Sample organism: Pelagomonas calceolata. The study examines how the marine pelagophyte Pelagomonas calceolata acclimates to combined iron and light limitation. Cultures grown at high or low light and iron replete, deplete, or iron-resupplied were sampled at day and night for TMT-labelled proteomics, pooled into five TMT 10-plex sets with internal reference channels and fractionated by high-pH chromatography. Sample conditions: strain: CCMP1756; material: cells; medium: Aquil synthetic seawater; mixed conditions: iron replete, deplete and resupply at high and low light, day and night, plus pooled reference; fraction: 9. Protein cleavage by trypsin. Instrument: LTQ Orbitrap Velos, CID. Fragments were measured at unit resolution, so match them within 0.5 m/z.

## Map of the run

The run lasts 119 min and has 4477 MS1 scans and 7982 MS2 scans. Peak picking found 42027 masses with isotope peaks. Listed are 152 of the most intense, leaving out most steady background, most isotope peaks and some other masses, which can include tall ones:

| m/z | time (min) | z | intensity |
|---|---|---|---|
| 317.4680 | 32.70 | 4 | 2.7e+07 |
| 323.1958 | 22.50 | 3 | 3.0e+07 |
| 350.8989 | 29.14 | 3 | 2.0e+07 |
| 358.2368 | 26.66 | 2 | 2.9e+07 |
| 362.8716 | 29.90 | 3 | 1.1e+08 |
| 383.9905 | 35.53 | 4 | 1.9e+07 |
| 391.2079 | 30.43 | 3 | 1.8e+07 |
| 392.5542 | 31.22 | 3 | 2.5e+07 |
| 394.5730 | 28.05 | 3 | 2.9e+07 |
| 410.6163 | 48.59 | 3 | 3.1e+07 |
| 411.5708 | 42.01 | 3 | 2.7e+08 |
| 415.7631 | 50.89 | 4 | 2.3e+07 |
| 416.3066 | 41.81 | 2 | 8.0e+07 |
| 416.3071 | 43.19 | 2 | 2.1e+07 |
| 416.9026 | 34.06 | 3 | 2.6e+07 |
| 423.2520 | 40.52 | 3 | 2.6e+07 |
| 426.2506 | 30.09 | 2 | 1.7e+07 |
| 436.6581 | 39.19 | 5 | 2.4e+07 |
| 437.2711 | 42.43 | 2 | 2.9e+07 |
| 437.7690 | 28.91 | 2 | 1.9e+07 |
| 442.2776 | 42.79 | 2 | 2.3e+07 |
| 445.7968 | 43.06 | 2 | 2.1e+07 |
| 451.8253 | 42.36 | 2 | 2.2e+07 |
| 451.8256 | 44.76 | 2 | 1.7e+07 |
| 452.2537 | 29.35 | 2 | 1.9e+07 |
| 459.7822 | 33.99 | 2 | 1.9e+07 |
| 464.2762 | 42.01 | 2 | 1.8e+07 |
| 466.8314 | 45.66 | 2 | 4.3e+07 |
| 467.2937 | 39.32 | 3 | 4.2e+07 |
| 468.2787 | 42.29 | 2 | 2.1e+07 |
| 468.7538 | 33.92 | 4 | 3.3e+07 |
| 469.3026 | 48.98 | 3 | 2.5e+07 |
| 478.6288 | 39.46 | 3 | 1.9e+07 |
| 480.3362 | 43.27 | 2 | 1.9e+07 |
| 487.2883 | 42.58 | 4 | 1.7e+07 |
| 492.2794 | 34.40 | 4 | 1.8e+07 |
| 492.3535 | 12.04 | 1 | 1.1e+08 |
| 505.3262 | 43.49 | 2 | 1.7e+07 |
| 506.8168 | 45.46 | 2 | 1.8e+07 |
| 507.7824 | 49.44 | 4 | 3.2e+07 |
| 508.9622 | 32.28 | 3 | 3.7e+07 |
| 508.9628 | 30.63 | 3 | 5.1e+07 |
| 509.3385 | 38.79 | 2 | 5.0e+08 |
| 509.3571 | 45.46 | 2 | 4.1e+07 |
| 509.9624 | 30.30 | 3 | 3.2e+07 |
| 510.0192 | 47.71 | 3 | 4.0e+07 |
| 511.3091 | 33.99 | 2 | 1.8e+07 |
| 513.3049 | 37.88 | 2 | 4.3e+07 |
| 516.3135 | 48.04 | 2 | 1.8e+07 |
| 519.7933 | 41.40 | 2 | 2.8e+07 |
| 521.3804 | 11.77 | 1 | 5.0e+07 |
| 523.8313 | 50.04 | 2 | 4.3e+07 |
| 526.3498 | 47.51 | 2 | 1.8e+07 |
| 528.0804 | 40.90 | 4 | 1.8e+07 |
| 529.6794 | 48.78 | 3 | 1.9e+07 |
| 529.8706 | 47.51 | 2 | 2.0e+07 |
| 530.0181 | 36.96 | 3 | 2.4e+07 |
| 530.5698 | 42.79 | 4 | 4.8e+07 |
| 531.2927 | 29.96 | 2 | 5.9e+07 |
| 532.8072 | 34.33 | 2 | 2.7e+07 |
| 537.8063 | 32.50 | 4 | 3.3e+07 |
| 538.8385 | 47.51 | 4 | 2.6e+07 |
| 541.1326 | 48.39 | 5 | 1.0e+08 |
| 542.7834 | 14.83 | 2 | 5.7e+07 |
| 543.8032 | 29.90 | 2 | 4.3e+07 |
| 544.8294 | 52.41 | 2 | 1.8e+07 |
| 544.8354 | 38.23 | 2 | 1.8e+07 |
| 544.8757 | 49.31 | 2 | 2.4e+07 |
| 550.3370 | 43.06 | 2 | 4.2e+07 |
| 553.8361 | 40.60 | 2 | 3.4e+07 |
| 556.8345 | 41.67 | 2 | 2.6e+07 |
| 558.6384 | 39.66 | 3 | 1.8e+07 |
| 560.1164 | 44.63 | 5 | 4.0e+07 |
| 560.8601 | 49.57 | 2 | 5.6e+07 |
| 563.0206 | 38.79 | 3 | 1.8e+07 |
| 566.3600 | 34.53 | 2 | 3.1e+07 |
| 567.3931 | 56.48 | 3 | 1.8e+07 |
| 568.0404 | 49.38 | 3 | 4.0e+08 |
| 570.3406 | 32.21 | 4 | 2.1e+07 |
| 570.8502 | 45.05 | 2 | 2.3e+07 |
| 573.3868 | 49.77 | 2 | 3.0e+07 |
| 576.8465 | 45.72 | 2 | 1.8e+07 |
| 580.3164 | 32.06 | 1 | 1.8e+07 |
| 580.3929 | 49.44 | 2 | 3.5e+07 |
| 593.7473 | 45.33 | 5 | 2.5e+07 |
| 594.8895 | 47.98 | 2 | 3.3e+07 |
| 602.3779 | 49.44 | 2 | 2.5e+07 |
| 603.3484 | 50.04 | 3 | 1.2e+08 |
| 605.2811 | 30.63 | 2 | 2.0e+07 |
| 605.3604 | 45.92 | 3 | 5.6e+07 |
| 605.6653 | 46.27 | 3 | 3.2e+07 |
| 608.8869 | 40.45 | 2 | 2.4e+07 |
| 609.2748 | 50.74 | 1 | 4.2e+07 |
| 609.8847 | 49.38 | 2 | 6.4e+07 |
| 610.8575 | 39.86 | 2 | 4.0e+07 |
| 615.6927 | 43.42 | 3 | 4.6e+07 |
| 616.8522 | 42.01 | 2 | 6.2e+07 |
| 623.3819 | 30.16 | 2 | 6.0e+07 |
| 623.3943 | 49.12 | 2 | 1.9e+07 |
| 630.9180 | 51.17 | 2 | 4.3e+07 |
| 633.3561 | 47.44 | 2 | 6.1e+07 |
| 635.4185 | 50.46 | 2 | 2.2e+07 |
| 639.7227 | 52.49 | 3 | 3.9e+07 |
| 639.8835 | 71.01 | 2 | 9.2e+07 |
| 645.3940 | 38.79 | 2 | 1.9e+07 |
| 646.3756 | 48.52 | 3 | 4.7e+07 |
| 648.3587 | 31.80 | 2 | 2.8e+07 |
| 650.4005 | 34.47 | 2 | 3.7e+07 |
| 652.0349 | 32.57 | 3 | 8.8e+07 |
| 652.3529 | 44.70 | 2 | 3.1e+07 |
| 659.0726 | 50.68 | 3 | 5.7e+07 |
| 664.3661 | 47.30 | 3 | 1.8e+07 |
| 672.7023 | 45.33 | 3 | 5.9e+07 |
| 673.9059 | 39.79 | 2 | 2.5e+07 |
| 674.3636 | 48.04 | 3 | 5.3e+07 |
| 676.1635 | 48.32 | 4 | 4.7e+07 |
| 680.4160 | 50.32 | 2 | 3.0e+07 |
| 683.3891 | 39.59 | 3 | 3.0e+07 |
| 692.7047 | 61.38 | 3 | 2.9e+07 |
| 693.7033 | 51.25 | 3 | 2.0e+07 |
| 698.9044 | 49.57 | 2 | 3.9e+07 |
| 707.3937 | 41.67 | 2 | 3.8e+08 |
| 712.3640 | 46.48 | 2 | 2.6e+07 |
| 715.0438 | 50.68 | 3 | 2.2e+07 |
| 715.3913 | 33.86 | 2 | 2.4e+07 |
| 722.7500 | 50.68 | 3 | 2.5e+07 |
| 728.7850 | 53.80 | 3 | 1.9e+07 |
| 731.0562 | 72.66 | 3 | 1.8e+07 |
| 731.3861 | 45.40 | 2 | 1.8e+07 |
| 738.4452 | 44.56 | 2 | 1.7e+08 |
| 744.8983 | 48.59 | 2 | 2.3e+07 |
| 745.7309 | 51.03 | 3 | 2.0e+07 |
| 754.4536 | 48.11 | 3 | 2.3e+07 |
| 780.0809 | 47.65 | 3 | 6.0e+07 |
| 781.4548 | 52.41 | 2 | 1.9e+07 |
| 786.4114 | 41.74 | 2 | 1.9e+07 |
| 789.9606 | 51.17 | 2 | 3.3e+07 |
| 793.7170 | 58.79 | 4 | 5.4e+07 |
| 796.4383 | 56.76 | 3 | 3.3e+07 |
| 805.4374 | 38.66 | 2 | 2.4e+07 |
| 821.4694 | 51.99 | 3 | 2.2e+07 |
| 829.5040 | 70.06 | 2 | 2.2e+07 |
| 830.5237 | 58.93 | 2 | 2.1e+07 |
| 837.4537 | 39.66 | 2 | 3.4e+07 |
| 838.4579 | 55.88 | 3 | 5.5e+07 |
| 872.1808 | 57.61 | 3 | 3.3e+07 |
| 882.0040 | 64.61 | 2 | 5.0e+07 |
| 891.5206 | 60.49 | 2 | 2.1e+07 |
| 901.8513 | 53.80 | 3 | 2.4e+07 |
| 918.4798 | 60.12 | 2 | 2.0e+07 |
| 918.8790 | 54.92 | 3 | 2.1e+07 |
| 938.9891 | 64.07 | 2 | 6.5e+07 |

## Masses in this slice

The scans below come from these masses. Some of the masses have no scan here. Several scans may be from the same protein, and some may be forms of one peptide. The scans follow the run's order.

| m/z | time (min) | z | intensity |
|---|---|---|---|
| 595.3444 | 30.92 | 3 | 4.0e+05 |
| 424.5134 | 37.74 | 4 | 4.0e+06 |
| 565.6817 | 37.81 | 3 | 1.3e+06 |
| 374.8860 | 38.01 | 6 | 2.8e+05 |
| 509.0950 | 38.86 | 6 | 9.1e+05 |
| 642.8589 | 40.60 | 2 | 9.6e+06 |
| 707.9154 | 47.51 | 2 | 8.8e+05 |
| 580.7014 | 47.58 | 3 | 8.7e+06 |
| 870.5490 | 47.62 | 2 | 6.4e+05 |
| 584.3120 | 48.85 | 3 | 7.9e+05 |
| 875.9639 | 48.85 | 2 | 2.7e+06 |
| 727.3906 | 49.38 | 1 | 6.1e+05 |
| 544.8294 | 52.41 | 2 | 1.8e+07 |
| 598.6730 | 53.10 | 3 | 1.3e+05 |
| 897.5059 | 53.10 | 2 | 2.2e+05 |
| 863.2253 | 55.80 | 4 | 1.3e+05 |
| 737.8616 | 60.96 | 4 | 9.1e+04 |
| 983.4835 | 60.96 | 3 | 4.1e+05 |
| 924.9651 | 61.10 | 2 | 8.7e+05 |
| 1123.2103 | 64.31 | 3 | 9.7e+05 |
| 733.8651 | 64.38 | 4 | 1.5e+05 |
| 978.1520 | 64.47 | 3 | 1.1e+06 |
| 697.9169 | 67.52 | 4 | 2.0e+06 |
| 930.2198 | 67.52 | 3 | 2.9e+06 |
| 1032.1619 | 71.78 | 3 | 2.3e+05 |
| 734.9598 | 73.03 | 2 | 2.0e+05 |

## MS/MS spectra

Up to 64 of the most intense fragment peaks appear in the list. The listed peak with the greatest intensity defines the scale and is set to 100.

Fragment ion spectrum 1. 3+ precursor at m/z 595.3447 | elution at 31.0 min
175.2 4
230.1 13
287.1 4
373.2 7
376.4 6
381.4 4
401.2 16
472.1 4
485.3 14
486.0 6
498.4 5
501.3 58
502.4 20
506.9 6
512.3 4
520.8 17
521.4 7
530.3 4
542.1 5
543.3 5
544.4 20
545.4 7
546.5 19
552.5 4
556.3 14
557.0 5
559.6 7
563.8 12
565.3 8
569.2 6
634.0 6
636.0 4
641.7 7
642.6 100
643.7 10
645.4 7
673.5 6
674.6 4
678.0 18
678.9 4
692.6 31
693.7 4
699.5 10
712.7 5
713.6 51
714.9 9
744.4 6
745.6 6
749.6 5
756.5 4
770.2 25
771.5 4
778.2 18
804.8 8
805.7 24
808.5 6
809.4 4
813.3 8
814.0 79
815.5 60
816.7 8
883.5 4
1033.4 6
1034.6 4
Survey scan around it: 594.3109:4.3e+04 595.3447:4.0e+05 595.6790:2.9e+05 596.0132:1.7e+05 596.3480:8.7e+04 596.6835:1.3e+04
Explained peaks:
- y1 +R, 175.2
- y5, 501.3
- y7 +GD, 673.5
- y8 +A, 744.4
- y9 +A, 815.5
- y12^2+ +PNK[TMT6plex], 692.6
- y13^2+ +N, 749.6
- b1 +[TMT6plex]-G, 287.1
- b2 +N, 401.2
- b3 +P, 498.4
- b5^2+ +NK[TMT6plex], 485.3
- b6^2+ +A, 520.8
- b7^2+ +A, 556.3
- b9^2+ +GD, 642.6
- b10^2+ +A, 678.0
- b11^2+ +A, 713.6
- b12^2+ +L, 770.2
- b13^2+ +A, 805.7
- y5 iso1, 502.4
- y7 iso1, 674.6
- y9 iso1, 816.7
Top candidate: [TMT6plex]-GNPNK[TMT6plex]AAGDAALAR 99%
From: Protochlorophyllide reductase (PECAL_1P11870, A0A8J2S7Q7)

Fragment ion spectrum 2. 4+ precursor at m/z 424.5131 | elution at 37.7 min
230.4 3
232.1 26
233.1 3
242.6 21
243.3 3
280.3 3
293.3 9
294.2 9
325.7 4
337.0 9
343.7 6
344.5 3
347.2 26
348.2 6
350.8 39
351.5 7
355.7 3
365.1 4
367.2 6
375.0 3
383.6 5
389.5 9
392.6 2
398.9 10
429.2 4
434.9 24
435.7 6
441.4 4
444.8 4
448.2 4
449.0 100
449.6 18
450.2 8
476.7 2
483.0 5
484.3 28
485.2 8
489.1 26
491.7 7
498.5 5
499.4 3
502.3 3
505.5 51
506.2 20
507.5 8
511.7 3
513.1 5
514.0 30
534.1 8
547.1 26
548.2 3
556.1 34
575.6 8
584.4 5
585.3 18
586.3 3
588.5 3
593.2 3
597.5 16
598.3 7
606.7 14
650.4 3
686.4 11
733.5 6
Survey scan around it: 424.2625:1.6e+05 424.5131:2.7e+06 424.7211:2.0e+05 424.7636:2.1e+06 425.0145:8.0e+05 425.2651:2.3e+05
Explained peaks:
- y2 +GR, 232.1
- y3 +D, 347.2
- y4 +H, 484.3
- y4^2+, 242.6
- y5 +T, 585.3
- y5^2+, 293.3
- y6 +T, 686.4
- y6^2+, 343.7
- b2^2+ +[TMT6plex]-K[TMT6plex]I, 350.8
- b4^2+ +PV, 449.0
- b5^2+ +L, 505.5
- b6^2+ +T, 556.1
- b7^2+ +T, 606.7
- b6-H2O^2+, 547.1
- b7-H2O^2+, 597.5
- y4 iso1, 485.2
- y5 iso1, 586.3
Top candidate: [TMT6plex]-K[TMT6plex]IPVLTTHDGR 99%
From: 40S ribosomal protein S4 (PECAL_3P09640, A0A8J2SF97)

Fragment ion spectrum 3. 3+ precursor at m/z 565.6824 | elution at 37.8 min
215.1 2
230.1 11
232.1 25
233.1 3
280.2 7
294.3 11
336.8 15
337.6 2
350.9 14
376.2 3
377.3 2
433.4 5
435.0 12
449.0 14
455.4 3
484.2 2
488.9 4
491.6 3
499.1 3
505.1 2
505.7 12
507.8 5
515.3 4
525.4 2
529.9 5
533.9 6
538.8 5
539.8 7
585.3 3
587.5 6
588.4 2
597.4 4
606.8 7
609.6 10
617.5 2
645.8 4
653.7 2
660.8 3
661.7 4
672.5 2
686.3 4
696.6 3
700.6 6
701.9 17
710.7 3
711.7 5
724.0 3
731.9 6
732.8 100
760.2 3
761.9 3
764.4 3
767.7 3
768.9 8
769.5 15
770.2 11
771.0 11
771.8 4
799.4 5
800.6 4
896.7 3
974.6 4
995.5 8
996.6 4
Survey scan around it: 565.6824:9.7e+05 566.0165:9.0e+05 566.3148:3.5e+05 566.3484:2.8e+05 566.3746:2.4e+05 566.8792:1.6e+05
The same neutral mass as scan 2, in a different charge state and at about the same time. Recurring here: that scan's b2^2+, b4^2+, b5^2+, y2, y4, y5 and y6.
Explained peaks:
- y2 +GR, 232.1
- y4 +HD, 484.2
- y5 +T, 585.3
- y6 +T, 686.3
- y7 +L, 799.4
- y9 +PV, 995.5
- b1 +[TMT6plex]-K[TMT6plex], 587.5
- b2 +I, 700.6
- b2^2+, 350.9
- b4 +PV, 896.7
- b4^2+, 449.0
- b5^2+ +L, 505.7
- b9^2+, 732.8
- a2, 672.5
- a3, 769.5
- b1^2+ or y8-H2O^3+, 294.3
- b1 iso1, 588.4
- y9 iso1, 996.6
Top candidate: [TMT6plex]-K[TMT6plex]IPVLTTHDGR 99%
From: 40S ribosomal protein S4 (PECAL_3P09640, A0A8J2SF97)

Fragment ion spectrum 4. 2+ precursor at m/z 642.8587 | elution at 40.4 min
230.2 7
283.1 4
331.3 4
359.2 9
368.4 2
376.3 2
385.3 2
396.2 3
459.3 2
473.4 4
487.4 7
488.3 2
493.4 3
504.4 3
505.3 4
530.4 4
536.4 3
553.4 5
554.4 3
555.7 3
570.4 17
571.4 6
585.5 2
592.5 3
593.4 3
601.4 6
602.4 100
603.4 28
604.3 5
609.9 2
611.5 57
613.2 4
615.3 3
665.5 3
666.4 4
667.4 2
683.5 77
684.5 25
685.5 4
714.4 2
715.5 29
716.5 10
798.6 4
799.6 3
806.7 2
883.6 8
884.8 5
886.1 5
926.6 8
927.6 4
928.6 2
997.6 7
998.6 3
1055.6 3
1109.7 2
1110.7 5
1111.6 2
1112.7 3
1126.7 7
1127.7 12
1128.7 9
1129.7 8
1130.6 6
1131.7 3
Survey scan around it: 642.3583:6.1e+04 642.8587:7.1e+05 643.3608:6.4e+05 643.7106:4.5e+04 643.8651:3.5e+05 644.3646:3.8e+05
Explained peaks:
- y4, 473.4
- y5 +P, 570.4
- y6 +I, 683.5
- y7 +D, 798.6
- y8 +Q, 926.6
- b1 +[TMT6plex]-E, 359.2
- b2 +Q, 487.4
- b3 +D, 602.4
- b4 +I, 715.5
- b6 +PA, 883.6
- b7 +N, 997.6
- b8 +L, 1110.7
- y3-NH3, 385.3
- y5-NH3, 553.4
- y6-H2O, 665.5
- y6-NH3, 666.4
- a1, 331.3
- a2, 459.3
- b2 iso1, 488.3
- y5 iso1, 571.4
- b3 iso1, 603.4
- y6-NH3 iso1, 667.4
- y6 iso1, 684.5
- b4 iso1, 716.5
- b6 iso1, 884.8
- y8 iso1, 927.6
- b7 iso1, 998.6
- b8 iso1, 1111.6
Top candidate: [TMT6plex]-EQDIPANLR 99%
From: Plastid lipid-associated protein/fibrillin conserved domain-containing protein (PCAL00307_LOCUS20939, A0A7S4A707)

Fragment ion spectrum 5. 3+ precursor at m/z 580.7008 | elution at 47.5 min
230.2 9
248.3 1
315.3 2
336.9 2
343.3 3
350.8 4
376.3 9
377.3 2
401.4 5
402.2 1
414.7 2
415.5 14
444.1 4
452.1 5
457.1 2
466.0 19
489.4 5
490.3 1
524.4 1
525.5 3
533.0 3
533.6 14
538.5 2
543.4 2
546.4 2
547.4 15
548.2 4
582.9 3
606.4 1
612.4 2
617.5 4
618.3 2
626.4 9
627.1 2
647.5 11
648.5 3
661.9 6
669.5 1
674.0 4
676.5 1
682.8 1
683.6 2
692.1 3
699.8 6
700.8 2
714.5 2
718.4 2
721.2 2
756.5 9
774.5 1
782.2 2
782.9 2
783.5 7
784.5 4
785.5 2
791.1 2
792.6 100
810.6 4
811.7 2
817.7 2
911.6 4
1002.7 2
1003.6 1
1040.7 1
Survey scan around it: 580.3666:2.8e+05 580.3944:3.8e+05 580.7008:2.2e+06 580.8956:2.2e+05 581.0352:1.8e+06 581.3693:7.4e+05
Explained peaks:
- y1 +K[TMT6plex], 376.3
- y2 +L, 489.4
- y4 +AS, 647.5
- y5 +Y, 810.6
- y6 +T, 911.6
- y8^2+ +K[TMT6plex]E, 699.8
- b1 +[TMT6plex]-L, 343.3
- b2^2+ +K[TMT6plex], 350.8
- b3^2+ +E, 415.5
- b4^2+ +T, 466.0
- b5^2+ +Y, 547.4
- b6^2+ +A, 582.9
- b7^2+ +S, 626.4
- y5-H2O, 792.6
- b7-H2O^2+, 617.5
- b8-H2O^2+, 674.0
- y1 iso1, 377.3
- y2 iso1, 490.3
- y4 iso1, 648.5
- y5 iso1, 811.7
Top candidate: [TMT6plex]-LK[TMT6plex]ETYASLK[TMT6plex] 99%
From: Plastid lipid-associated protein/fibrillin conserved domain-containing protein (PCAL00307_LOCUS20939, A0A7S4A707)

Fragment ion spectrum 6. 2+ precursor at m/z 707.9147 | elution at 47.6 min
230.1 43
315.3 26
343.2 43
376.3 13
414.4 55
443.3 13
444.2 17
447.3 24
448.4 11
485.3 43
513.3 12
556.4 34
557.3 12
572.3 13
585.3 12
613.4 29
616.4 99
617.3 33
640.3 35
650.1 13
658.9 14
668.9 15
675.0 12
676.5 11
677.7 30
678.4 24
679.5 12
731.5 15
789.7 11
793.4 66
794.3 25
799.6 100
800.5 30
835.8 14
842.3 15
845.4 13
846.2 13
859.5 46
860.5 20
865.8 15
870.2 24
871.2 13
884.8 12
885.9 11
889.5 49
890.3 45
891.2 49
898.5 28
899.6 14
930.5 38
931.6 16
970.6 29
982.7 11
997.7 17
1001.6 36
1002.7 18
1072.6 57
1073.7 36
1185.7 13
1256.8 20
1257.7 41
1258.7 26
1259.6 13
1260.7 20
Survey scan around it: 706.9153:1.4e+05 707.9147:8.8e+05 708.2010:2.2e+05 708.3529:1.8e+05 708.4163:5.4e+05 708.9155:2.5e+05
Explained peaks:
- y6, 616.4
- y7 +D, 731.5
- y9 +GA, 859.5
- y10 +A, 930.5
- y11 +A, 1001.6
- y12 +A, 1072.6
- b1 +[TMT6plex]-L, 343.2
- b2 +A, 414.4
- b3 +A, 485.3
- b4 +A, 556.4
- b5 +G, 613.4
- b8 +ADV, 898.5
- b9 +V, 997.7
- a1, 315.3
- b4 iso1, 557.3
- y6 iso1, 617.3
- y9 iso1, 860.5
- b8 iso1, 899.6
- y10 iso1, 931.6
- y11 iso1, 1002.7
- y12 iso1, 1073.7
Top candidate: [TMT6plex]-LAAAGADVVATAR 99%
From: Protochlorophyllide reductase (PECAL_1P11870, A0A8J2S7Q7)

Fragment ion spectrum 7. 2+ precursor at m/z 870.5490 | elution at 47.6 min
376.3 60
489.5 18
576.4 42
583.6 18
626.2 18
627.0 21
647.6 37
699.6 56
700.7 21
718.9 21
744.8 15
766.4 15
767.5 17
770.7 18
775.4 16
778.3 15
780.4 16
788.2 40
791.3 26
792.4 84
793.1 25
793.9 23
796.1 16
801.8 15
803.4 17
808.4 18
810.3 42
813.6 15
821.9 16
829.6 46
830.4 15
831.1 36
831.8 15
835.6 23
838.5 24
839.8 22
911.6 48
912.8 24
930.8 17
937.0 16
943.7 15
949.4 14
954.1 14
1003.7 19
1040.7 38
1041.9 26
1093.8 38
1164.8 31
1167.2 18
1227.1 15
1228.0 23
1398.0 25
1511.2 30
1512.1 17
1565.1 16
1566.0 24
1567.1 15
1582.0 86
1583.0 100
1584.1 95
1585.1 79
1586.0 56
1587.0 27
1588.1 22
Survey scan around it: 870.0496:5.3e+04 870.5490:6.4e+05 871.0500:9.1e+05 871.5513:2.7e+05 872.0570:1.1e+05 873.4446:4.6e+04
The same neutral mass as scan 5, at another charge and at about the same time. The peaks in common include that scan's y1, y2, y4, y5, y6 and y8^2+.
Explained peaks:
- y1 +K[TMT6plex], 376.3
- y2 +L, 489.5
- y3 +S, 576.4
- y4 +A, 647.6
- y5 +Y, 810.3
- y6 +T, 911.6
- y7 +E, 1040.7
- y8 +K[TMT6plex], 1398.0
- y8^2+, 699.6
- b3 +[TMT6plex]-LK[TMT6plex]E, 829.6
- b4 +T, 930.8
- b5 +Y, 1093.8
- b6 +A, 1164.8
- a3, 801.8
- b3 iso1, 830.4
- y6 iso1, 912.8
- y7 iso1, 1041.9
Top candidate: [TMT6plex]-LK[TMT6plex]ETYASLK[TMT6plex] 99%
From: Plastid lipid-associated protein/fibrillin conserved domain-containing protein (PCAL00307_LOCUS20939, A0A7S4A707)

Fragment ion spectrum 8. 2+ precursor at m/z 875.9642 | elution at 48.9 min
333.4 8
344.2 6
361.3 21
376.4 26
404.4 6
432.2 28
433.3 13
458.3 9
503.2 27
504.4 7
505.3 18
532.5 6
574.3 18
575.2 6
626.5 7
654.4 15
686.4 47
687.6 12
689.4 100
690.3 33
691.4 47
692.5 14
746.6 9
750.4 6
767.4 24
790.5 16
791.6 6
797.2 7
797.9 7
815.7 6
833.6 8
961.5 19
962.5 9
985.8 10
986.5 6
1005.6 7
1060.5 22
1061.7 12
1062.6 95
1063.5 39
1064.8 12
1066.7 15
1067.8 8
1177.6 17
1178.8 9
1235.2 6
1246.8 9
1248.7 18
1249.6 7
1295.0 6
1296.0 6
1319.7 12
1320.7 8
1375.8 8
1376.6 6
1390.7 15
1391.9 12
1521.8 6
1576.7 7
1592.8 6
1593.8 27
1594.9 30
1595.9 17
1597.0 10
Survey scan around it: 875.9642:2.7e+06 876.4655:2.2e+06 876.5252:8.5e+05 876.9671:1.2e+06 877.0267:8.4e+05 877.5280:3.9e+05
Explained peaks:
- y1 +K[TMT6plex], 376.4
- y2 +E, 505.3
- y3 +W, 691.4
- y4 +V, 790.5
- y6 +SQ, 1005.6
- y7 +G, 1062.6
- y8 +D, 1177.6
- y9 +A, 1248.7
- y10 +A, 1319.7
- y11 +A, 1390.7
- b1 +[TMT6plex]-M, 361.3
- b2 +A, 432.2
- b3 +A, 503.2
- b4 +A, 574.3
- b5 +D, 689.4
- b7 +GS, 833.6
- b8 +Q, 961.5
- b9 +V, 1060.5
- a1, 333.4
- a2, 404.4
- b3 iso1, 504.4
- b4 iso1, 575.2
- b5 iso1, 690.3
- y3 iso1, 692.5
- y4 iso1, 791.6
- b8 iso1, 962.5
- y7 iso1, 1063.5
- y8 iso1, 1178.8
- y9 iso1, 1249.6
- y10 iso1, 1320.7
- y11 iso1, 1391.9
Top candidate: [TMT6plex]-MAAADGSQVWEK[TMT6plex] 99%
From: Uncharacterized protein (PECAL_6P08700, A0A8J2X4P5)

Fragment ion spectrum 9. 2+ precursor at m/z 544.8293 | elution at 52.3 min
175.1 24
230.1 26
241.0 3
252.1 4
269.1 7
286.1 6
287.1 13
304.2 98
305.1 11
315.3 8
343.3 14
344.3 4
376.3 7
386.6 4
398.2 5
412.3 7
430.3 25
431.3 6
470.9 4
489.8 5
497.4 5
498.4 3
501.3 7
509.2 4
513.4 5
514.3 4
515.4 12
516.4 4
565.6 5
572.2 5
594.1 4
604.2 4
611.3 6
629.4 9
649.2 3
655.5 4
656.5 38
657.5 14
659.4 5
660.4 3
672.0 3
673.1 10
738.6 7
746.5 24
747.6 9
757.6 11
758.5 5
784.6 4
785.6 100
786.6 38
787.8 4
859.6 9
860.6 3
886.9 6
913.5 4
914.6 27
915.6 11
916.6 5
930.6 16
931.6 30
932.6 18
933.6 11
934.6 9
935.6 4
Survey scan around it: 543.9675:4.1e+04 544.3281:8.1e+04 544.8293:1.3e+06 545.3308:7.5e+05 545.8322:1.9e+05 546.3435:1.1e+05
Explained peaks:
- y1 +R, 175.1
- y2 +E, 304.2
- y5 +ILE, 659.4
- y6 +S, 746.5
- b1 +[TMT6plex]-L, 343.3
- b2 +S, 430.3
- b4 +IL, 656.5
- b5 +E, 785.6
- b6 +E, 914.6
- y2-H2O, 286.1
- y2-NH3, 287.1
- b2-H2O, 412.3
- a1, 315.3
- a3, 515.4
- a5, 757.6
- b2 iso1, 431.3
- b4 iso1, 657.5
- y6 iso1, 747.6
- b5 iso1, 786.6
- b6 iso1, 915.6
Top candidate: [TMT6plex]-LSILEER 85%
From: 40S ribosomal protein S4 (PECAL_3P09640, A0A8J2SF97)

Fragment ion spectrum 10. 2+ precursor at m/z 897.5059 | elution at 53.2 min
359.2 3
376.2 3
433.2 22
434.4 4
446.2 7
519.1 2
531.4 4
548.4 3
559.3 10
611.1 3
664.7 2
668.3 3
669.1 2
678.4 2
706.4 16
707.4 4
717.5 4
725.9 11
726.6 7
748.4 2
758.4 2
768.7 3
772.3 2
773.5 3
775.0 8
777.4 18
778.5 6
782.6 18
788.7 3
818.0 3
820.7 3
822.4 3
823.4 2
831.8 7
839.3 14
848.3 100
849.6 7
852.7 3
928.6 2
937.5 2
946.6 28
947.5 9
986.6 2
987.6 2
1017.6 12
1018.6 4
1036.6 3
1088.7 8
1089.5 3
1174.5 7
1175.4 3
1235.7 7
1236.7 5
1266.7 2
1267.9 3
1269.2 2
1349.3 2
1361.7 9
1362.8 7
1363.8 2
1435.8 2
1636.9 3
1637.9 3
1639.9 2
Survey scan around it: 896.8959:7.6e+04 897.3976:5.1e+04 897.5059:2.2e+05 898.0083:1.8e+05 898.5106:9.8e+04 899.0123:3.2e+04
Explained peaks:
- y1 +K[TMT6plex], 376.2
- y2 +G, 433.2
- y3 +D, 548.4
- y5 +TV, 748.4
- y6 +T, 849.6
- y7 +P, 946.6
- y8 +A, 1017.6
- y9 +A, 1088.7
- y10 +F, 1235.7
- y12 +SI, 1435.8
- b1 +[TMT6plex]-E, 359.2
- b2 +S, 446.2
- b3 +I, 559.3
- b4 +F, 706.4
- b5 +A, 777.4
- b6 +A, 848.3
- b11, 1361.7
- y7-H2O, 928.6
- a4, 678.4
- y2 iso1, 434.4
- b4 iso1, 707.4
- b5 iso1, 778.5
- y7 iso1, 947.5
- y9 iso1, 1089.5
- y10 iso1, 1236.7
- b11 iso1, 1362.8
Top candidate: [TMT6plex]-ESIFAAPTTVDGK[TMT6plex] 99%
From: Tudor domain-containing protein (PECAL_1P29160, A0A8J2SDB2)

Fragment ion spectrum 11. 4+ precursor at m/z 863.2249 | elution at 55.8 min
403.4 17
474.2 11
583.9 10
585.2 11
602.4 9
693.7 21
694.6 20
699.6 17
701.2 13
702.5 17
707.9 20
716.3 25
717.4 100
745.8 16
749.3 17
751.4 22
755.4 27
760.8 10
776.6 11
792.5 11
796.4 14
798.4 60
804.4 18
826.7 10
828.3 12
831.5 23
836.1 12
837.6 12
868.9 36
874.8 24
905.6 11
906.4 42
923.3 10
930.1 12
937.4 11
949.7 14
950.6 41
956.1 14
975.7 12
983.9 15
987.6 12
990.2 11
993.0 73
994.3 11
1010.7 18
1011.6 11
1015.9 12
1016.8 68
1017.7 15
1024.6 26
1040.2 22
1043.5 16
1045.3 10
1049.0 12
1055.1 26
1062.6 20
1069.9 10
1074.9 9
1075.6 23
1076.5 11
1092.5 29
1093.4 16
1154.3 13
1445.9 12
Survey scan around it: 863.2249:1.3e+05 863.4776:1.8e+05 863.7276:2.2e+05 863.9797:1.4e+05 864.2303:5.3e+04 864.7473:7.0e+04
Explained peaks:
- y3 +NNR, 403.4
- y4 +A, 474.2
- y5 +Q, 602.4
- y6 +N, 716.3
- b12^2+, 1040.2
- b13^3+ +A, 717.4
- b14^3+ +L, 755.4
- b15^3+ +E, 798.4
- b17^3+ +QT, 874.8
- b19^3+ +LN, 950.6
- b20^3+ +Q, 993.0
- b21^3+ +A, 1016.8
- b3 or b13^2+, 1075.6
Top candidate: [TMT6plex]-MK[TMT6plex]K[TMT6plex]YEPGSPPYLALEQTLNQANNR 85%
From: Photosystem I reaction center subunit III (PCAL00307_LOCUS15782, A0A7S4A0R8)

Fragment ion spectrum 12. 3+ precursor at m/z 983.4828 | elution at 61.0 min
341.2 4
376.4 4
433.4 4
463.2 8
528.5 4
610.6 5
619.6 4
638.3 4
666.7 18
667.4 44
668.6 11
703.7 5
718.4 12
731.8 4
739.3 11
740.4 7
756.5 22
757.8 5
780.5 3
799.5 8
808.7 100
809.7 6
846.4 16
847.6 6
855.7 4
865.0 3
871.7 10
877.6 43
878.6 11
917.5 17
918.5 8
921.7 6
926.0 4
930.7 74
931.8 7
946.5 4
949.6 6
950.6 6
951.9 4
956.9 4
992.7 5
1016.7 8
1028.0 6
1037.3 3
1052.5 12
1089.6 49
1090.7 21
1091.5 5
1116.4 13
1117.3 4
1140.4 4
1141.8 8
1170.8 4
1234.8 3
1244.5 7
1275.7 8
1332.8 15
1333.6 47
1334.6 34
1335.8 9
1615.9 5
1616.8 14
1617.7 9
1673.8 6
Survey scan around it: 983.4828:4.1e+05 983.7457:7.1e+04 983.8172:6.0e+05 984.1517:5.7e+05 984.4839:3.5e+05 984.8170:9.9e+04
Explained peaks:
- y1 +K[TMT6plex], 376.4
- y2 +S, 463.2
- y3 +F, 610.6
- y4 +G, 667.4
- y5 +I, 780.5
- y6 +P, 877.6
- y7 +D, 992.7
- y9 +PW, 1275.7
- y9^2+, 638.3
- y10 +G, 1332.8
- y13 +PGE, 1615.9
- y13^2+, 808.7
- y15^2+ +PM[Oxidation], 930.7
- y17^2+ +GD, 1016.7
- y19^2+ +QA, 1116.4
- b6, 718.4
- b7 +Q, 846.4
- b8 +A, 917.5
- b10 +GD, 1089.6
- b12 +PM[Oxidation], 1333.6
- b15 +PGE, 1616.8
- b16 +G, 1673.8
- b21^2+, 1141.8
- y13-H2O^2+, 799.5
- y15-H2O^2+, 921.7
- b23-H2O^2+, 1234.8
- a9, 946.5
- y4 iso1, 668.6
- b7 iso1, 847.6
- y6 iso1, 878.6
- b8 iso1, 918.5
- b10 iso1, 1090.7
- b12 iso1, 1334.6
- b15 iso1, 1617.7
Top candidate: [TMT6plex]-GMSGGVQAGDPM[Oxidation]PGEGPWDPIGFSK[TMT6plex] 99%
From: Plastid light harvesting protein (PECAL_4P03000, A0A8J2WLZ0)

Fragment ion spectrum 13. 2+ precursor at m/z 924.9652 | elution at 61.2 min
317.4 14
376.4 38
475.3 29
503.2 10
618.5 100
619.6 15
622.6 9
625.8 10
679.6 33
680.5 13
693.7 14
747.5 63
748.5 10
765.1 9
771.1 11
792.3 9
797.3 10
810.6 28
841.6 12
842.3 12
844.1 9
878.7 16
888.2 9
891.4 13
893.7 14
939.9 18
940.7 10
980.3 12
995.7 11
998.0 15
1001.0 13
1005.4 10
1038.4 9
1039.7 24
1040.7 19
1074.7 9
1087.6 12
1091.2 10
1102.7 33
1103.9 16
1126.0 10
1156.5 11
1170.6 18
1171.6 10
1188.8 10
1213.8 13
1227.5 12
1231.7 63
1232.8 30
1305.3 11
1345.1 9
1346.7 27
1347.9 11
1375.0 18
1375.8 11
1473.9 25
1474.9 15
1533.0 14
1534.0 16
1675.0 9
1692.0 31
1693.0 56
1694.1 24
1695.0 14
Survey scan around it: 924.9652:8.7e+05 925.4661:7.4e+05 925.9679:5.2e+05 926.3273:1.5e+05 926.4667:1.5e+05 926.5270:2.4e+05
Explained peaks:
- y1 +K[TMT6plex], 376.4
- y3 +FV, 622.6
- y4 +G, 679.6
- y5 +M, 810.6
- y7 +YE, 1102.7
- y8 +E, 1231.7
- y9 +D, 1346.7
- y10 +W, 1533.0
- b1 +[TMT6plex]-S, 317.4
- b2 +W, 503.2
- b3 +D, 618.5
- b4 +E, 747.5
- b6 +YE, 1039.7
- b7 +M, 1170.6
- b8 +G, 1227.5
- b10 +FV, 1473.9
- y2 or a2, 475.3
- b3 iso1, 619.6
- y4 iso1, 680.5
- b4 iso1, 748.5
- b6 iso1, 1040.7
- b7 iso1, 1171.6
- y8 iso1, 1232.8
- b10 iso1, 1474.9
- y10 iso1, 1534.0
Top candidate: [TMT6plex]-SWDEYEMGFVK[TMT6plex] 99%
From: Uncharacterized protein (PECAL_6P08700, A0A8J2X4P5)

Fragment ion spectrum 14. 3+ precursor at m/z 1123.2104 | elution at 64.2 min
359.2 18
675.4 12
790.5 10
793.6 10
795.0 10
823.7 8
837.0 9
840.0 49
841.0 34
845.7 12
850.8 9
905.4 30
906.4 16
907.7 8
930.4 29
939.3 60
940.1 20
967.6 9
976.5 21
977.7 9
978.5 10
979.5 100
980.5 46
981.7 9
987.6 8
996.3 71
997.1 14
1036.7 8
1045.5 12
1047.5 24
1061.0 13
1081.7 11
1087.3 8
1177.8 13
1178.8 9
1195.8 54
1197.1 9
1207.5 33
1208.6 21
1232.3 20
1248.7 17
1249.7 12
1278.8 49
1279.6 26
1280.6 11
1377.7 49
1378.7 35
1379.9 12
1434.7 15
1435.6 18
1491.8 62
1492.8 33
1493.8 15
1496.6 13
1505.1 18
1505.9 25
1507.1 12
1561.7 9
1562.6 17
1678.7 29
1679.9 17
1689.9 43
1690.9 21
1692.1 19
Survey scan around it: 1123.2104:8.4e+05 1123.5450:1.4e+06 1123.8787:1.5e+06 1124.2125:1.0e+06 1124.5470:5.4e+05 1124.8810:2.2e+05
Explained peaks:
- y3 +IAR, 359.2
- y6 +C[Carbamidomethyl]GV, 675.4
- y7 +D, 790.5
- y8 +D, 905.4
- y9 +A, 976.5
- y10 +A, 1047.5
- y11 +C[Carbamidomethyl], 1207.5
- y12 +A, 1278.8
- y14 +GV, 1434.7
- y16 +PF, 1678.7
- y16^2+, 840.0
- y18^2+ +PT, 939.3
- b7, 979.5
- b10 +PTA, 1248.7
- b12 +EN, 1491.8
- b13^2+ +P, 795.0
- b14 +T, 1689.9
- b16^2+ +PF, 967.6
- b18^2+ +GV, 1045.5
- b22^2+, 1232.3
- b27^2+, 1505.1
- b28^2+ +I, 1561.7
- b18-H2O^2+, 1036.7
- b17^2+ or y19^2+, 996.3
- b11 or y13, 1377.7
- y8 iso1, 906.4
- b7 iso1, 980.5
- y11 iso1, 1208.6
- b10 iso1, 1249.7
- y12 iso1, 1279.6
- b12 iso1, 1492.8
- b14 iso1, 1690.9
Top candidate: [TMT6plex]-LFTTTGEPTAENPTPFGVAC[Carbamidomethyl]AADDC[Carbamidomethyl]GVIAR 99%
From: Uncharacterized protein (PECAL_6P08700, A0A8J2X4P5)

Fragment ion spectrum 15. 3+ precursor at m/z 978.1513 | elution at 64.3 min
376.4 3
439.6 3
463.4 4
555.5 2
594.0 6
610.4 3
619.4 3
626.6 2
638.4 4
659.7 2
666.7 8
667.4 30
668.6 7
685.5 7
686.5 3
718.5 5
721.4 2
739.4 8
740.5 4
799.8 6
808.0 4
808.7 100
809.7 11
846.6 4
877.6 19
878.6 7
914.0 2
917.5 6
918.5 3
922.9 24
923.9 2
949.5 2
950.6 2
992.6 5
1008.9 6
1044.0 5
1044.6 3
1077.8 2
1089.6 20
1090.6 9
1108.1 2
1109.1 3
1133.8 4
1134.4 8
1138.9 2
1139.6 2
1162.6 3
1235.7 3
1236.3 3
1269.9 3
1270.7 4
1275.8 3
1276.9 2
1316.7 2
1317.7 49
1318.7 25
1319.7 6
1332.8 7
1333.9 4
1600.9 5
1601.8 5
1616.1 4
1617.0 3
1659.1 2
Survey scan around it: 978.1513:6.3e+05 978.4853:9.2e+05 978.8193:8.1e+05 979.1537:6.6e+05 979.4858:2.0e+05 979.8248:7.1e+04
Compared with scan 12, the neutral mass is about 15.99 Da lighter. The peaks in common include that scan's y2, y3, y4, y6, y7, y9, y10 and y13^2+. Shifted by that mass, divided by the ion's charge: scan 12's b12 to 1317.7, b15 to 1600.9, b21^2+ to 1133.8, y15^2+ to 922.9, y19^2+ to 1108.1.
Explained peaks:
- y1 +K[TMT6plex], 376.4
- y2 +S, 463.4
- y3 +F, 610.4
- y4 +G, 667.4
- y6 +PI, 877.6
- y7 +D, 992.6
- y9 +PW, 1275.8
- y10 +G, 1332.8
- y13^2+ +PGE, 808.7
- y15^2+ +PM, 922.9
- y18^2+ +AGD, 1044.0
- y19^2+ +Q, 1108.1
- b5, 619.4
- b6 +V, 718.5
- b7 +Q, 846.6
- b8 +A, 917.5
- b10 +GD, 1089.6
- b12 +PM, 1317.7
- b15 +PGE, 1600.9
- b21^2+, 1133.8
- b23^2+ +GF, 1235.7
- y4 iso1, 668.6
- y6 iso1, 878.6
- b8 iso1, 918.5
- b10 iso1, 1090.6
- y9 iso1, 1276.9
- b12 iso1, 1318.7
- y10 iso1, 1333.9
- b15 iso1, 1601.8
Top candidate: [TMT6plex]-GMSGGVQAGDPMPGEGPWDPIGFSK[TMT6plex] 99%
From: Plastid light harvesting protein (PECAL_4P03000, A0A8J2WLZ0)

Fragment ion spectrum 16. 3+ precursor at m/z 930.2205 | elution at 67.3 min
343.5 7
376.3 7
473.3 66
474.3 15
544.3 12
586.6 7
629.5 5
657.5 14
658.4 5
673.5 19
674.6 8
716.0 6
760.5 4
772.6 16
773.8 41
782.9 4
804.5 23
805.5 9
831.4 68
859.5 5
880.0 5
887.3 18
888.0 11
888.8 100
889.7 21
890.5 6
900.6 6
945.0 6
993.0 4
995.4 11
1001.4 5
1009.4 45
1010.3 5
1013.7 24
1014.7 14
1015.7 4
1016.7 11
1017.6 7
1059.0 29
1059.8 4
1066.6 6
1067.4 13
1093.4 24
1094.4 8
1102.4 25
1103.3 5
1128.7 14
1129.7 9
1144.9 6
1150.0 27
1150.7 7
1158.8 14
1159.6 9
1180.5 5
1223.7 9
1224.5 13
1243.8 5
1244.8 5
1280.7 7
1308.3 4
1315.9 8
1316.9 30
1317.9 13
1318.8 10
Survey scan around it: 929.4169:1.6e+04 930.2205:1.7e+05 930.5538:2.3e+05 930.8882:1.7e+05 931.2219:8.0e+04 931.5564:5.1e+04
Explained peaks:
- y1 +K[TMT6plex], 376.3
- y2 +P, 473.3
- y4 +SL, 673.5
- y5 +V, 772.6
- y6 +Q, 900.6
- y7 +L, 1013.7
- y8 +D, 1128.7
- y9 +D, 1243.8
- y12^2+ +GK[TMT6plex]D, 887.3
- y14^2+ +IV, 993.0
- y15^2+ +F, 1066.6
- y17^2+ +NI, 1180.5
- y18^2+ +S, 1223.7
- b3 +[TMT6plex]-LSN, 544.3
- b4 +I, 657.5
- b5 +F, 804.5
- b7 +IV, 1016.7
- b9^2+ +GK[TMT6plex], 716.0
- b10^2+ +D, 773.8
- b11^2+ +D, 831.4
- b12^2+ +D, 888.8
- b14^2+ +LQ, 1009.4
- b15^2+ +V, 1059.0
- b16^2+ +S, 1102.4
- b17^2+ +L, 1158.8
- b16-H2O^2+, 1093.4
- a4, 629.5
- y2 iso1, 474.3
- b4 iso1, 658.4
- y4 iso1, 674.6
- b5 iso1, 805.5
- y7 iso1, 1014.7
- b7 iso1, 1017.6
- y8 iso1, 1129.7
- y9 iso1, 1244.8
Top candidate: [TMT6plex]-LSNIFIVGK[TMT6plex]DDDLQVSLPK[TMT6plex] 99%
From: 40S ribosomal protein S4 (PECAL_3P09640, A0A8J2SF97)

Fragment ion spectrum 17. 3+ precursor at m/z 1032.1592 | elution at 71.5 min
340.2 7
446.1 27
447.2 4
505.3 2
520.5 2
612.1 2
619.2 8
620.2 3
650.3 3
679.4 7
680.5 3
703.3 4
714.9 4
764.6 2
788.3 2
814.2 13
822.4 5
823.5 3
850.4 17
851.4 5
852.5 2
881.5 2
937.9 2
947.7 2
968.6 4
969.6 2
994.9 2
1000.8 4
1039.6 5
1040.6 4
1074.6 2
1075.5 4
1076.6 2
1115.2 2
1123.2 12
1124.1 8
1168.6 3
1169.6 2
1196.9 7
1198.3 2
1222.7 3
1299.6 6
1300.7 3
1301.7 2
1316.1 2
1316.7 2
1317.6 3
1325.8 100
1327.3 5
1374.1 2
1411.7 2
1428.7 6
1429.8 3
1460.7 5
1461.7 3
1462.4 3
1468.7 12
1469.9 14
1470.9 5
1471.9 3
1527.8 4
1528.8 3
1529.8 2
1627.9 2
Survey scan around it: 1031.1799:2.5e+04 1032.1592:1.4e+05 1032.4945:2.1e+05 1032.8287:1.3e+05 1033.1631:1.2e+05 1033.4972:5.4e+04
Explained peaks:
- y3 +K[TMT6plex]FR, 679.4
- y3^2+, 340.2
- y5 +SD, 881.5
- y6 +S, 968.6
- y7 +A, 1039.6
- y8 +E, 1168.6
- y9 +M, 1299.6
- y10 +E, 1428.7
- y10^2+, 714.9
- y11 +V, 1527.8
- y12^2+ +V, 814.2
- y18^2+, 1123.2
- b2 +[TMT6plex]-TD, 446.1
- b4 +PC[Carbamidomethyl], 703.3
- b5 +F, 850.4
- b8 +PAG, 1075.5
- b9 +F, 1222.7
- b11 +MD, 1468.7
- b22^2+, 1460.7
- y10-NH3, 1411.7
- y21-H2O^2+, 1316.1
- a5, 822.4
- b2 iso1, 447.2
- y3 iso1, 680.5
- b5 iso1, 851.4
- y6 iso1, 969.6
- y7 iso1, 1040.6
- b8 iso1, 1076.6
- y8 iso1, 1169.6
- y9 iso1, 1300.7
- y10 iso1, 1429.8
- y11 iso1, 1528.8
Top candidate: [TMT6plex]-TDPC[Carbamidomethyl]FPAGFMDVVEMEASSDK[TMT6plex]FR 99%
From: 40S ribosomal protein S4 (PECAL_3P09640, A0A8J2SF97)

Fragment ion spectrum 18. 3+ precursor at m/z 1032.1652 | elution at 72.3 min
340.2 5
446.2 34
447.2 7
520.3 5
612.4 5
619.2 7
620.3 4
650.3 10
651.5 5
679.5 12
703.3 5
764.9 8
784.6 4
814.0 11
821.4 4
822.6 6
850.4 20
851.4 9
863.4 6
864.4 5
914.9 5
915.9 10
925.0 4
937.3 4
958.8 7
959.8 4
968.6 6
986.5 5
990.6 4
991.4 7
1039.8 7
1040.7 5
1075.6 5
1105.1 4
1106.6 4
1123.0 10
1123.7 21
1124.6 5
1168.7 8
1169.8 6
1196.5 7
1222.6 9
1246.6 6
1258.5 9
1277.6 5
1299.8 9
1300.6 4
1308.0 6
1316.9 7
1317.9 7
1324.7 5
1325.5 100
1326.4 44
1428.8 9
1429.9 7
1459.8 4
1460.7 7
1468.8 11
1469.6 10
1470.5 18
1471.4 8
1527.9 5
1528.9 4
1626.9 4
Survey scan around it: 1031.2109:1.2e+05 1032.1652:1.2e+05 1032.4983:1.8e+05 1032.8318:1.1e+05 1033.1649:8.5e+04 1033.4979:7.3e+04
The same precursor as scan 17. The peaks in common include that scan's y6, y7, y8, y9, y10, y11, y12^2+ and y18^2+.
Explained peaks:
- y3 +K[TMT6plex]FR, 679.5
- y6 +SSD, 968.6
- y7 +A, 1039.8
- y8 +E, 1168.7
- y9 +M, 1299.8
- y9^2+, 650.3
- y10 +E, 1428.8
- y11 +V, 1527.9
- y12 +V, 1626.9
- y12^2+, 814.0
- y14^2+ +MD, 937.3
- y18^2+, 1123.0
- y21^2+ +PC[Carbamidomethyl]F, 1325.5
- b2 +[TMT6plex]-TD, 446.2
- b4 +PC[Carbamidomethyl], 703.3
- b5 +F, 850.4
- b8 +PAG, 1075.6
- b9 +F, 1222.6
- b11 +MD, 1468.8
- b12^2+ +V, 784.6
- b22^2+, 1460.7
- a7, 990.6
- b2 iso1, 447.2
- b5 iso1, 851.4
- y7 iso1, 1040.7
- y8 iso1, 1169.8
- y9 iso1, 1300.6
- y10 iso1, 1429.9
- b11 iso1, 1469.6
- y11 iso1, 1528.9
Top candidate: [TMT6plex]-TDPC[Carbamidomethyl]FPAGFMDVVEMEASSDK[TMT6plex]FR 99%
From: 40S ribosomal protein S4 (PECAL_3P09640, A0A8J2SF97)

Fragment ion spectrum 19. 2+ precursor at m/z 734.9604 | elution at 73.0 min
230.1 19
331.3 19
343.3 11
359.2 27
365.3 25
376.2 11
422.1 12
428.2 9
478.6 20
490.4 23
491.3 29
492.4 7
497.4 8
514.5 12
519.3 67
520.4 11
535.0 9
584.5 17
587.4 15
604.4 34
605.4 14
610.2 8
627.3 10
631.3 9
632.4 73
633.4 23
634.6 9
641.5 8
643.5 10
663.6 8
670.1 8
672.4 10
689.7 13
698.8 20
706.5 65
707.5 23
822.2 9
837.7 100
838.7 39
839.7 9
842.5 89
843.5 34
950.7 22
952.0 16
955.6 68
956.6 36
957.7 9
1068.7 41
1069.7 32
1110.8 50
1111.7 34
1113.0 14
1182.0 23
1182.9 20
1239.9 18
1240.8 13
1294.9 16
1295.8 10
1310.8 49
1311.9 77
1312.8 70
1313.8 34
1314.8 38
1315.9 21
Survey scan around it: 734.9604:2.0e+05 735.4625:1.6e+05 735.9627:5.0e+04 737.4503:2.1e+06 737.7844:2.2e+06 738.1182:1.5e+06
Explained peaks:
- y4, 514.5
- y7 +PLI, 837.7
- y8 +L, 950.7
- y9 +C[Carbamidomethyl], 1110.8
- b1 +[TMT6plex]-E, 359.2
- b2 +C[Carbamidomethyl], 519.3
- b3 +L, 632.4
- b5 +PL, 842.5
- b6 +I, 955.6
- b7 +L, 1068.7
- b9 +IL, 1294.9
- y4-NH3, 497.4
- a1, 331.3
- a2, 491.3
- a3, 604.4
- b2 iso1, 520.4
- b3 iso1, 633.4
- y7 iso1, 838.7
- b5 iso1, 843.5
- b6 iso1, 956.6
- b7 iso1, 1069.7
- y9 iso1, 1111.7
- b9 iso1, 1295.8
Top candidate: [TMT6plex]-EC[Carbamidomethyl]LPLILILR 99%
From: 40S ribosomal protein S4 (PECAL_3P09640, A0A8J2SF97)

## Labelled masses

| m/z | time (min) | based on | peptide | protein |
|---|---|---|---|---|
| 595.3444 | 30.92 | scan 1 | [TMT6plex]-GNPNK[TMT6plex]AAGDAALAR | Protochlorophyllide reductase (A0A8J2S7Q7) |
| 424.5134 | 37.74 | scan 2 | [TMT6plex]-K[TMT6plex]IPVLTTHDGR | 40S ribosomal protein S4 (A0A8J2SF97) |
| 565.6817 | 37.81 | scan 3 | [TMT6plex]-K[TMT6plex]IPVLTTHDGR | 40S ribosomal protein S4 (A0A8J2SF97) |
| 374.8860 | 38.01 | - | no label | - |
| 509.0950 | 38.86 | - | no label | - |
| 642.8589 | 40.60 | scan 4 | [TMT6plex]-EQDIPANLR | Plastid lipid-associated protein/fibrillin conserved domain-containing protein (A0A7S4A707) |
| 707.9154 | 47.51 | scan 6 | [TMT6plex]-LAAAGADVVATAR | Protochlorophyllide reductase (A0A8J2S7Q7) |
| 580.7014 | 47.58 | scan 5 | [TMT6plex]-LK[TMT6plex]ETYASLK[TMT6plex] | Plastid lipid-associated protein/fibrillin conserved domain-containing protein (A0A7S4A707) |
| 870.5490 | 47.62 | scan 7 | [TMT6plex]-LK[TMT6plex]ETYASLK[TMT6plex] | Plastid lipid-associated protein/fibrillin conserved domain-containing protein (A0A7S4A707) |
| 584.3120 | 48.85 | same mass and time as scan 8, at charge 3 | [TMT6plex]-MAAADGSQVWEK[TMT6plex] | Uncharacterized protein (A0A8J2X4P5) |
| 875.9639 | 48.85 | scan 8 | [TMT6plex]-MAAADGSQVWEK[TMT6plex] | Uncharacterized protein (A0A8J2X4P5) |
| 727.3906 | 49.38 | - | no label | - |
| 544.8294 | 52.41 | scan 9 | [TMT6plex]-LSILEER | 40S ribosomal protein S4 (A0A8J2SF97) |
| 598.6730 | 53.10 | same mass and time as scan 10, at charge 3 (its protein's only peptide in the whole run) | [TMT6plex]-ESIFAAPTTVDGK[TMT6plex] | Tudor domain-containing protein (A0A8J2SDB2) (rests on one peptide) |
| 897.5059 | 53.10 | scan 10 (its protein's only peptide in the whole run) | [TMT6plex]-ESIFAAPTTVDGK[TMT6plex] | Tudor domain-containing protein (A0A8J2SDB2) (rests on one peptide) |
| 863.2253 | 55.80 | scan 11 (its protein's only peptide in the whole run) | [TMT6plex]-MK[TMT6plex]K[TMT6plex]YEPGSPPYLALEQTLNQANNR | Photosystem I reaction center subunit III (A0A7S4A0R8) (rests on one peptide) |
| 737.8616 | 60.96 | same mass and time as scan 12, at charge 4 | [TMT6plex]-GMSGGVQAGDPM[Oxidation]PGEGPWDPIGFSK[TMT6plex] | Plastid light harvesting protein (A0A8J2WLZ0) |
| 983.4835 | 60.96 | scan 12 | [TMT6plex]-GMSGGVQAGDPM[Oxidation]PGEGPWDPIGFSK[TMT6plex] | Plastid light harvesting protein (A0A8J2WLZ0) |
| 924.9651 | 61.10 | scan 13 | [TMT6plex]-SWDEYEMGFVK[TMT6plex] | Uncharacterized protein (A0A8J2X4P5) |
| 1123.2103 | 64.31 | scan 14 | [TMT6plex]-LFTTTGEPTAENPTPFGVAC[Carbamidomethyl]AADDC[Carbamidomethyl]GVIAR | Uncharacterized protein (A0A8J2X4P5) |
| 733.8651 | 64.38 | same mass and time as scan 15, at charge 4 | [TMT6plex]-GMSGGVQAGDPMPGEGPWDPIGFSK[TMT6plex] | Plastid light harvesting protein (A0A8J2WLZ0) |
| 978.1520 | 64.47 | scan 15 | [TMT6plex]-GMSGGVQAGDPMPGEGPWDPIGFSK[TMT6plex] | Plastid light harvesting protein (A0A8J2WLZ0) |
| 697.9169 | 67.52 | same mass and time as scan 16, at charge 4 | [TMT6plex]-LSNIFIVGK[TMT6plex]DDDLQVSLPK[TMT6plex] | 40S ribosomal protein S4 (A0A8J2SF97) |
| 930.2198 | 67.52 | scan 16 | [TMT6plex]-LSNIFIVGK[TMT6plex]DDDLQVSLPK[TMT6plex] | 40S ribosomal protein S4 (A0A8J2SF97) |
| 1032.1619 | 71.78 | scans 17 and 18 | [TMT6plex]-TDPC[Carbamidomethyl]FPAGFMDVVEMEASSDK[TMT6plex]FR | 40S ribosomal protein S4 (A0A8J2SF97) |
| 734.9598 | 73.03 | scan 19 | [TMT6plex]-EC[Carbamidomethyl]LPLILILR | 40S ribosomal protein S4 (A0A8J2SF97) |

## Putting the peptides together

- Scans 1 and 6: 2 peptides of Protochlorophyllide reductase (PECAL_1P11870, A0A8J2S7Q7). These scans cover residues 83-95 and 337-350 of its 366 residues.
- Scans 2, 3, 9, 16, 17, 18 and 19: 5 peptides of 40S ribosomal protein S4 (PECAL_3P09640, A0A8J2SF97). These scans cover residues 40-49, 78-100, 135-145, 222-240 and 246-252 of its 260 residues.
- Scans 4, 5 and 7: 2 peptides of Plastid lipid-associated protein/fibrillin conserved domain-containing protein (PCAL00307_LOCUS20939, A0A7S4A707). These scans cover residues 193-201 and 206-214 of its 266 residues.
- Scans 8, 13 and 14: 3 peptides of Uncharacterized protein (PECAL_6P08700, A0A8J2X4P5). These scans cover residues 253-263, 392-403 and 430-459 of its 893 residues.